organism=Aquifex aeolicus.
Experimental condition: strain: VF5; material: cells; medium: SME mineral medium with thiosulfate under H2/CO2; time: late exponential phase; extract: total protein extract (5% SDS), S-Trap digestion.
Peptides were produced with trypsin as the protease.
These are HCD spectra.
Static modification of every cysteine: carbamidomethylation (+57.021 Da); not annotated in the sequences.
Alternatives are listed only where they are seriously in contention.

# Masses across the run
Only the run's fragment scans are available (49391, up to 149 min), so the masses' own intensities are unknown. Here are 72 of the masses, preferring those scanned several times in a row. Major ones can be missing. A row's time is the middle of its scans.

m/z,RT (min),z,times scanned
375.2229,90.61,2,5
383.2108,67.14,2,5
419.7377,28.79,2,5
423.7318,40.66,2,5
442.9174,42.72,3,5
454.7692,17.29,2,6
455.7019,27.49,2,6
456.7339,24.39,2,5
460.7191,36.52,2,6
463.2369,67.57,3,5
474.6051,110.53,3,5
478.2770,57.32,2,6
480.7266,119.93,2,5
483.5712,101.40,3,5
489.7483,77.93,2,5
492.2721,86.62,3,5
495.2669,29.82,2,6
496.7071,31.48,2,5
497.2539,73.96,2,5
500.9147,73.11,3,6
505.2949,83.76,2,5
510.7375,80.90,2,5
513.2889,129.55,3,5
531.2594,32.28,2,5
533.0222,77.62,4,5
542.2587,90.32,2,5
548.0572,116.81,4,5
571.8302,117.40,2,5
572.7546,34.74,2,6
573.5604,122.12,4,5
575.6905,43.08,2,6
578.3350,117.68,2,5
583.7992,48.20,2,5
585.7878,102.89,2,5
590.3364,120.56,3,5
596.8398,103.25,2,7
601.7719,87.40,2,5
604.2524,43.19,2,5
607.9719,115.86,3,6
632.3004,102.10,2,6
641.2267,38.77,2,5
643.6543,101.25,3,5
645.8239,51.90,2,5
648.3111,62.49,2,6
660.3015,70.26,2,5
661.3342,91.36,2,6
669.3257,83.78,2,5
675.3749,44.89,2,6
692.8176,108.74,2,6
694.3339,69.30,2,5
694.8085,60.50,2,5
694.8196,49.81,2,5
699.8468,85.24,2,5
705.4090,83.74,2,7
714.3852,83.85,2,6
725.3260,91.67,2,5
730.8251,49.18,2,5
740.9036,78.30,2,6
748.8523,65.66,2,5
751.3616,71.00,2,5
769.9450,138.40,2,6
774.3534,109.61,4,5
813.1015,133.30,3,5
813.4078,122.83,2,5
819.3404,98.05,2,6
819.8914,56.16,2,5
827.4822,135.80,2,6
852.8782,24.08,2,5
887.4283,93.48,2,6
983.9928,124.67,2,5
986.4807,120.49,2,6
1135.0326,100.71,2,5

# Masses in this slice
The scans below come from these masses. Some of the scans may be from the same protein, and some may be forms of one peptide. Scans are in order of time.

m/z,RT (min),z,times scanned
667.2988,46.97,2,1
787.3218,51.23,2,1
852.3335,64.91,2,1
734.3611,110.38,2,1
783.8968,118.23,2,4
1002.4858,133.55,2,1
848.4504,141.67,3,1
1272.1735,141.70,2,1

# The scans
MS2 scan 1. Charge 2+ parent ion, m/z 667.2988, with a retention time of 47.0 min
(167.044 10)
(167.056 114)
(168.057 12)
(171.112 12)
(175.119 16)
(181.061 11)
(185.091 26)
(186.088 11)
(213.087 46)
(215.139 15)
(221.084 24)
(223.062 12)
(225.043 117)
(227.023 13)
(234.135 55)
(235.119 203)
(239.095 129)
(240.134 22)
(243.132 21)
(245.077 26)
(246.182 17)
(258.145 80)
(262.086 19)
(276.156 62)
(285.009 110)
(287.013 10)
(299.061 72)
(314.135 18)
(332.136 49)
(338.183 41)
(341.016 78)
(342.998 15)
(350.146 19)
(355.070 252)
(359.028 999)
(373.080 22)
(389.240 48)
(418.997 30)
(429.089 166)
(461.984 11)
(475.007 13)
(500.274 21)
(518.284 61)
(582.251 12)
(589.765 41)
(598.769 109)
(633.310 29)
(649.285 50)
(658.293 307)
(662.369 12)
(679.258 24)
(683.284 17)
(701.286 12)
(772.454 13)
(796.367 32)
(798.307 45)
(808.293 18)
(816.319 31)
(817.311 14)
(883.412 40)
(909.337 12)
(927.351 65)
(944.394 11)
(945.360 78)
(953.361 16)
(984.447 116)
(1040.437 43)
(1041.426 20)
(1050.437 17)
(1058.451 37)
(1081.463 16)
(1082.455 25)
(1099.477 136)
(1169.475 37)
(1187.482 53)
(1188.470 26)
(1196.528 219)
Hits:
#1 HPDTSYDELEK, 99%
From: Serine--tRNA ligase (serS, O66647)
Ions assigned: y2 276.156, y3 389.240, y4 518.284, y5 633.310, y6 796.367, y7 883.412, y8 984.447, y9 1099.477, y10 1196.528, y10 2+ 598.769, b2 235.119, b3 350.146, b6 701.286, b7 816.319, b8 945.360, b9 1058.451, b10 1187.482, y2-H2O 258.145, y4-H2O 500.274, y9-H2O 1081.463, y9-NH3 1082.455, y10-H2O 2+ 589.765, b3-H2O 332.136, b6-H2O 683.284, b7-H2O 798.307, b8-H2O 927.351, b9-H2O 1040.437, b10-H2O 1169.475, p-H2O 2+ 658.293, int PD-CO 185.091, int PD 213.087, int EL-CO 215.139, int EL 243.132, int DE 245.077, int PDT 314.135, int PDTSYD 679.258

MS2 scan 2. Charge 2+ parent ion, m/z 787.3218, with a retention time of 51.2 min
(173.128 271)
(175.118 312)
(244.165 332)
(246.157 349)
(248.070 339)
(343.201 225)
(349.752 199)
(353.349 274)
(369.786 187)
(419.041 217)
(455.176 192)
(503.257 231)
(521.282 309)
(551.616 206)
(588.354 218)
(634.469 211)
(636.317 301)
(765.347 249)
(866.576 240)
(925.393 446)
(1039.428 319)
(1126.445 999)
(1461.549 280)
Hits:
#1 ISSCSNCEDFQAR, 99%
From: Serine--tRNA ligase (serS, O66647)
Ions assigned: y1 175.118, y2 246.157, y4 521.282, y5 636.317, y6 765.347, y7 925.393, y8 1039.428, y9 1126.445, a2 173.128, int SC 248.070

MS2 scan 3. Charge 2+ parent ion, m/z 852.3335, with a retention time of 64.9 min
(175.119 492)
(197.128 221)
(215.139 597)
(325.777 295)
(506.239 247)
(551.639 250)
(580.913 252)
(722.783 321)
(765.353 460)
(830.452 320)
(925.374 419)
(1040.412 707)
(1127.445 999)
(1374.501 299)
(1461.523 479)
Against scan 2, the neutral mass is about 130.02 Da heavier. Recurring here: that scan's y1, y6 and y7.
Hits:
#1 EISSCSN(+0.98)CEDFQAR, 99%
From: Serine--tRNA ligase (serS, O66647)
Ions assigned: y1 175.119, y6 765.353, y7 925.374, y8 1040.412, y9 1127.445, y11 1374.501, y12 1461.523, a2 215.139

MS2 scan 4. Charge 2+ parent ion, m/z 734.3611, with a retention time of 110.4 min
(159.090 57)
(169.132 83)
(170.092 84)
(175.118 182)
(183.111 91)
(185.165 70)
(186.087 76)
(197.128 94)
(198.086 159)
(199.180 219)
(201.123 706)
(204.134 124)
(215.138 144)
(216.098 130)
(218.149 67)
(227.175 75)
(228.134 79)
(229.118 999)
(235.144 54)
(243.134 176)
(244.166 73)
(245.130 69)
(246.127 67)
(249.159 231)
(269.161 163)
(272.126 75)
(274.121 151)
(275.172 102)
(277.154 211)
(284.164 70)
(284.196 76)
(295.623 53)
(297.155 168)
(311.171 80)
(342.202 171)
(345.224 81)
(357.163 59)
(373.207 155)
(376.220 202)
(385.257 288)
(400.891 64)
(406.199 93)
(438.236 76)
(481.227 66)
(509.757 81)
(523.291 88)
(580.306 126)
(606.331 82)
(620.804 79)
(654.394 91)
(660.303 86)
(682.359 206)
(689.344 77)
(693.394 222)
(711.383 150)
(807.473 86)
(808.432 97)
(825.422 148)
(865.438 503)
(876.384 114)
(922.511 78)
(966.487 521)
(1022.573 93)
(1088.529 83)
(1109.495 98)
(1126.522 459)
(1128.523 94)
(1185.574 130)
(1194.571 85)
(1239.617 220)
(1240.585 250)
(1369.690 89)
Hits:
#1 VELCTGDLGFSAAK, 99%
From: Serine--tRNA ligase (serS, O66647)
Ions assigned: y2 218.149, y4 376.220, y5 523.291, y6 580.306, y7 693.394, y8 808.432, y9 865.438, y10 966.487, y11 1126.522, y12 1239.617, b2 229.118, b3 342.202, b6 660.303, y11-NH3 1109.495, a2 201.123, int EL-CO 215.138, int EL 243.134, int LC-CO 246.127, int LC 274.121

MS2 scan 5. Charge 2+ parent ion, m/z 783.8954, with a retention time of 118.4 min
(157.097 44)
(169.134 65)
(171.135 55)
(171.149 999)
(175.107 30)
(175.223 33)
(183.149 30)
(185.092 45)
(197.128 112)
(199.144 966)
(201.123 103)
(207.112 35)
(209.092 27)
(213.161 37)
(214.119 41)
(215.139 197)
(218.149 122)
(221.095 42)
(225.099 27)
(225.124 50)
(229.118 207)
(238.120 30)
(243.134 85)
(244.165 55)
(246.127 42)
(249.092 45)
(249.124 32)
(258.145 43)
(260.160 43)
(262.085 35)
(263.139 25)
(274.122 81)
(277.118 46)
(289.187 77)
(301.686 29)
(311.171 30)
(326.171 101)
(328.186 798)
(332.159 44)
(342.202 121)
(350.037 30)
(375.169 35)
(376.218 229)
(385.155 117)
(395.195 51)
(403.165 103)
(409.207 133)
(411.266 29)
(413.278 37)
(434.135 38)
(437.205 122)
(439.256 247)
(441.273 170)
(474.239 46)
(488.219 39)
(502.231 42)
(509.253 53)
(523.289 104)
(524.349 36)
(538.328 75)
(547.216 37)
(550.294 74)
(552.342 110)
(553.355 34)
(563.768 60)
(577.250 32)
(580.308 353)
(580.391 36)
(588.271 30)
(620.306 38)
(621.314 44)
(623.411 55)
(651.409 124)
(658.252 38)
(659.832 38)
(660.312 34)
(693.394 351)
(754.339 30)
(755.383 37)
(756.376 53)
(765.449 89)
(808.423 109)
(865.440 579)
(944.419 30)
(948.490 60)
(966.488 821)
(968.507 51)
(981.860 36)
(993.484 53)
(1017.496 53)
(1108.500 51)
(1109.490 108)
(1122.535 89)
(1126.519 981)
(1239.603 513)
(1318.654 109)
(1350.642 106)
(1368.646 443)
Against scan 4, this peptide measures about 99.07 Da heavier. Shared peaks include scan 4's y5, y6, y7, y8, y9, y10, y11 and y12. Moved by the same mass: that scan's b2 to 328.186 (b3 here), b3 to 441.273 (b4 here).
Hits:
#1 VVELCTGDLGFSAAK, 99%
From: Serine--tRNA ligase (serS, O66647)
Ions assigned: y2 218.149, y3 289.187, y4 376.218, y5 523.289, y6 580.308, y7 693.394, y8 808.423, y9 865.440, y10 966.488, y11 1126.519, y11 2+ 563.768, y12 1239.603, y12 2+ 620.306, y13 1368.646, b2 199.144, b3 328.186, b4 441.273, y2-NH3 201.123, y11-H2O 1108.500, y11-NH3 1109.490, y13-H2O 1350.642, a2 171.149, a4 413.278, int EL-CO 215.139, int EL-H2O 225.124, int VE 229.118, int EL 243.134, int LC-CO 246.127, int CT 262.085, int LC 274.122, int VEL 342.202, int LCT 375.169, int ELC-H2O 385.155, int ELC 403.165, int CTGD 434.135, int VELC 502.231

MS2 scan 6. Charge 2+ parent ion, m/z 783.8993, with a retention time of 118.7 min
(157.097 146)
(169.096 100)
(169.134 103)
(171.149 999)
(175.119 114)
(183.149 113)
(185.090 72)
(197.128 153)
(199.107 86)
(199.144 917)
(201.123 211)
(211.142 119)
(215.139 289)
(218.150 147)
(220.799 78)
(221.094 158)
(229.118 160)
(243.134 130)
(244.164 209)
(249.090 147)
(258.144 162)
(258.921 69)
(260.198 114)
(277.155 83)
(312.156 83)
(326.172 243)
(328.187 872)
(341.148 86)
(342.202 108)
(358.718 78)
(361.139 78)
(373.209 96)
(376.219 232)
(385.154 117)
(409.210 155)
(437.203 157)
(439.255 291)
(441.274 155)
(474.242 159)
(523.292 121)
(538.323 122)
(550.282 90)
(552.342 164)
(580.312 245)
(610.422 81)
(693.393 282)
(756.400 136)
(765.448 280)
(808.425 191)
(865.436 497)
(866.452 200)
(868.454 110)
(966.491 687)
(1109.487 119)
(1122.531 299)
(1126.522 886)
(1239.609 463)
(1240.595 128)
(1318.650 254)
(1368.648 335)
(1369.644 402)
Same precursor as scan 5 and at about the same time. The peaks in common include that scan's y6, y7, y8, y9, y10, y11, y12 and y13.
Hits:
#1 VVELCTGDLGFSAAK, 90%
From: Serine--tRNA ligase (serS, O66647)
Ions assigned: y2 218.150, y4 376.219, y5 523.292, y6 580.312, y7 693.393, y8 808.425, y9 865.436, y10 966.491, y11 1126.522, y12 1239.609, y13 1368.648, b2 199.144, b3 328.187, b4 441.274, y2-NH3 201.123, y11-NH3 1109.487, a2 171.149, int EL-CO 215.139, int VE 229.118, int EL 243.134, int VEL 342.202, y13 13C 1369.644

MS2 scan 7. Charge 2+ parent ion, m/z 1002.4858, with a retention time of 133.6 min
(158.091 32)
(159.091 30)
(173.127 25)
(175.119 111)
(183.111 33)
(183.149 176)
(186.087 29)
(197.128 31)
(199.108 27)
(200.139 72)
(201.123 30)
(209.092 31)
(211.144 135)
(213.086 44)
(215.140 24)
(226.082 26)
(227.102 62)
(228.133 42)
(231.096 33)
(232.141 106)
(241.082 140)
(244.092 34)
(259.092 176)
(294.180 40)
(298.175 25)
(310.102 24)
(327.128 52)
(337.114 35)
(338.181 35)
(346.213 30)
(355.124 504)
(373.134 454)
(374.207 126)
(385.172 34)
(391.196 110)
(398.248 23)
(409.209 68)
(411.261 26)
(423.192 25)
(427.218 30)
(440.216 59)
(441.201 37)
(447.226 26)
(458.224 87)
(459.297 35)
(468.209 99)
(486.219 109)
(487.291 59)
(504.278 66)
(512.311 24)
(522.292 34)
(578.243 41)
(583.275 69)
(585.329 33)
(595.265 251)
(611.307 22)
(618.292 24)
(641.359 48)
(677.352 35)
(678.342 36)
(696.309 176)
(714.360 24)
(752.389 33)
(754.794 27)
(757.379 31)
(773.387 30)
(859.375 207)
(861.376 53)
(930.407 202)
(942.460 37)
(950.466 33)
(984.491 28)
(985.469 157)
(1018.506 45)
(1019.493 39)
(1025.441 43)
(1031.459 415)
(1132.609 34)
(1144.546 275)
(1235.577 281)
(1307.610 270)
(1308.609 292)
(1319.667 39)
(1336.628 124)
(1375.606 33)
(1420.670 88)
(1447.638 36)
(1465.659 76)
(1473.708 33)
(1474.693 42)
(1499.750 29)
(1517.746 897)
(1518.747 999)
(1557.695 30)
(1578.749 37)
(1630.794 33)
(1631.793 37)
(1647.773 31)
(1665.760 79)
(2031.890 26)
Hits:
#1 EENLPIYLTAYTPCYR with an M+1 precursor, 99%
From: Serine--tRNA ligase (serS, O66647)
Ions assigned: y1 175.119, y2 338.181, y4 595.265, y5 696.309, y6 859.375, y7 930.407, y8 1031.459, y9 1144.546, y10 1307.610, y12 1517.746, b2 259.092, b3 373.134, b4 486.219, b5 583.275, b14 1665.760, y1-NH3 158.091, y4-NH3 578.243, y12-H2O 1499.750, b2-H2O 241.082, b3-H2O 355.124, b4-H2O 468.209, b6-H2O 678.342, b14-H2O 1647.773, a2 231.096, a4 458.224, int LP-CO 183.149, int LT-H2O 197.128, int TP 199.108, int NL-CO 200.139, int LP 211.144, int LT 215.140, int EN-H2O 226.082, int NL 228.133, int EN 244.092, int PIY 374.207, int LPIY 487.291, y10 13C 1308.609, y12 13C 1518.747

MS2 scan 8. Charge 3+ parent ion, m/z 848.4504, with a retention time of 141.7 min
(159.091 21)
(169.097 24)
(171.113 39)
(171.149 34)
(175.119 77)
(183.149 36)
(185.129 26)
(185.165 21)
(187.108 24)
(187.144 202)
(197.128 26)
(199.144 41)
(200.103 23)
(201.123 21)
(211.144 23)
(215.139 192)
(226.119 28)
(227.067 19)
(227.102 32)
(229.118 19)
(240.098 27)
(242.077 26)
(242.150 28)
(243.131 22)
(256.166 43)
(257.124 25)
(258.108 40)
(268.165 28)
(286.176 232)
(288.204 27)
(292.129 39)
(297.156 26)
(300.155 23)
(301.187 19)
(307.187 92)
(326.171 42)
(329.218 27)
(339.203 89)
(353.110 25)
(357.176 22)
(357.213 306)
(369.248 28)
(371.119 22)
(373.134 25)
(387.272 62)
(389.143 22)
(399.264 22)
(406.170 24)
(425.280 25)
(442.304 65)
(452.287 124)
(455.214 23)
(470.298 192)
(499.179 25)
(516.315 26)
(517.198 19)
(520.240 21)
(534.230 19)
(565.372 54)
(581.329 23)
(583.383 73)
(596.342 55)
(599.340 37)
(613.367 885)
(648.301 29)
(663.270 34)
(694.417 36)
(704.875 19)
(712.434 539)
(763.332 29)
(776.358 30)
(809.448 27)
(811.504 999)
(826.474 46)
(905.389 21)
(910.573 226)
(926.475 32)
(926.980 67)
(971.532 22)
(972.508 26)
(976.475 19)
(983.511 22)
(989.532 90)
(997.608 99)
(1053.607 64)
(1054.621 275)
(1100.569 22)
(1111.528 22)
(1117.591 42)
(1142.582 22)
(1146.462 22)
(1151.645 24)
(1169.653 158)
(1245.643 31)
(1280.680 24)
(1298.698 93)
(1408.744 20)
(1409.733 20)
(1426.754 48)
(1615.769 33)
Hits:
#1 TLAAILENYQQEDGSVVVPEVLR, 99%
From: Serine--tRNA ligase (serS, O66647)
Ions assigned: y1 175.119, y2 288.204, y3 387.272, y4 516.315, y5 613.367, y5 2+ 307.187, y7 811.504, y8 910.573, y9 997.608, y10 1054.621, y11 1169.653, y12 1298.698, y13 1426.754, b2 215.139, b3 286.176, b4 357.213, b5 470.298, b6 583.383, b8 826.474, b9 989.532, b10 1117.591, b11 1245.643, y5-NH3 596.342, y11-H2O 1151.645, y12-H2O 1280.680, y13-H2O 1408.744, y13-NH3 1409.733, y13-H2O 2+ 704.875, b2-H2O 197.128, b3-H2O 268.165, b4-H2O 339.203, b5-H2O 452.287, b6-H2O 565.372, b7-H2O 694.417, b8-NH3 809.448, b9-NH3 972.508, b10-NH3 1100.569, b15-H2O 1615.769, a2 187.144, a4 329.218, a5 442.304, int SV-H2O 169.097, int VV-CO 171.149, int LA 185.129, int SV 187.108, int VV 199.144, int EV-CO 201.123, int PE 227.102, int EV 229.118, int QE-H2O 240.098, int LAA 256.166, int QQ 257.124, int QE 258.108, int YQ 292.129, int VPE 326.171, int LEN 357.176, int LAAI 369.248, int QED 373.134, int NYQ 406.170, int LENY 520.240, int NYQQ 534.230

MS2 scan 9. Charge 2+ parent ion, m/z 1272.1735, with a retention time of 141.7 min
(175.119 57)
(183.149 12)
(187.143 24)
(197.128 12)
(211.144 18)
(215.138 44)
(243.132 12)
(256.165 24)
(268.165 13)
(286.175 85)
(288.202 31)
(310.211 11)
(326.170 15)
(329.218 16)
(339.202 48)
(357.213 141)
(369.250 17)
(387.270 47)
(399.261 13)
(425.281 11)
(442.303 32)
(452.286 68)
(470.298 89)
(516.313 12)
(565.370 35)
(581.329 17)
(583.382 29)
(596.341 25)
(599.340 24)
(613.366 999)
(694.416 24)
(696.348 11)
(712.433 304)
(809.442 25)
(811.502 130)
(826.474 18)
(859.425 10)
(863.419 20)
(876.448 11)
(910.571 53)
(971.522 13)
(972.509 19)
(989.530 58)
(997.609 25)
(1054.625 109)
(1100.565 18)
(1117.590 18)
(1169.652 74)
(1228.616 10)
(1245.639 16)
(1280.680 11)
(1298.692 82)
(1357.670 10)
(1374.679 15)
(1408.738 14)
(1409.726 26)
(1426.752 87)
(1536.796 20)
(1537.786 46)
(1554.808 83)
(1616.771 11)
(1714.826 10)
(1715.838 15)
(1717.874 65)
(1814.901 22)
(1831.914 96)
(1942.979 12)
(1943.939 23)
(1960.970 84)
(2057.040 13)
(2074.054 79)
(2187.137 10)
Same neutral mass as scan 8, in a different charge state and at about the same time. The peaks in common include that scan's y5, y7, y8, y9, y10, y11, y12 and y13.
Hits:
#1 TLAAILENYQQEDGSVVVPEVLR, 99%
From: Serine--tRNA ligase (serS, O66647)
Ions assigned: y1 175.119, y2 288.202, y3 387.270, y4 516.313, y5 613.366, y7 811.502, y8 910.571, y9 997.609, y10 1054.625, y11 1169.652, y12 1298.692, y13 1426.752, y14 1554.808, y15 1717.874, y17 1960.970, y18 2074.054, y19 2187.137, b2 215.138, b3 286.175, b4 357.213, b5 470.298, b6 583.382, b9 989.530, b10 1117.590, b11 1245.639, b12 1374.679, b17 1831.914, y5-NH3 596.341, y12-H2O 1280.680, y13-H2O 1408.738, y13-NH3 1409.726, y14-H2O 1536.796, y14-NH3 1537.786, y17-NH3 1943.939, b2-H2O 197.128, b3-H2O 268.165, b4-H2O 339.202, b5-H2O 452.286, b6-H2O 565.370, b7-H2O 694.416, b8-NH3 809.442, b9-H2O 971.522, b9-NH3 972.509, b10-NH3 1100.565, b11-NH3 1228.616, b12-NH3 1357.670, b16-H2O 1714.826, a2 187.143, a4 329.218, a5 442.303, int LE 243.132, int LAA 256.165, int VPE 326.170, int LAAI 369.250, b16-H2O 13C 1715.838

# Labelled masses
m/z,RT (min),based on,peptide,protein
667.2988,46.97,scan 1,HPDTSYDELEK,serS
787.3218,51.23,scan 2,ISSCSNCEDFQAR,serS
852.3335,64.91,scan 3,EISSCSN(+0.98)CEDFQAR,serS
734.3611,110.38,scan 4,VELCTGDLGFSAAK,serS
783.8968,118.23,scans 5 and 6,VVELCTGDLGFSAAK,serS
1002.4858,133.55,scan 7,EENLPIYLTAYTPCYR with an M+1 precursor,serS
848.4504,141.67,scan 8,TLAAILENYQQEDGSVVVPEVLR,serS
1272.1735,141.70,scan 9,TLAAILENYQQEDGSVVVPEVLR,serS

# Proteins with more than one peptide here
- Scans 1, 2, 3, 4, 5, 6, 7, 8 and 9: 7 peptides of Serine--tRNA ligase (serS, O66647). These scans cover residues 247-262, 291-301, 319-333, 349-362 and 392-414 of its 425 residues.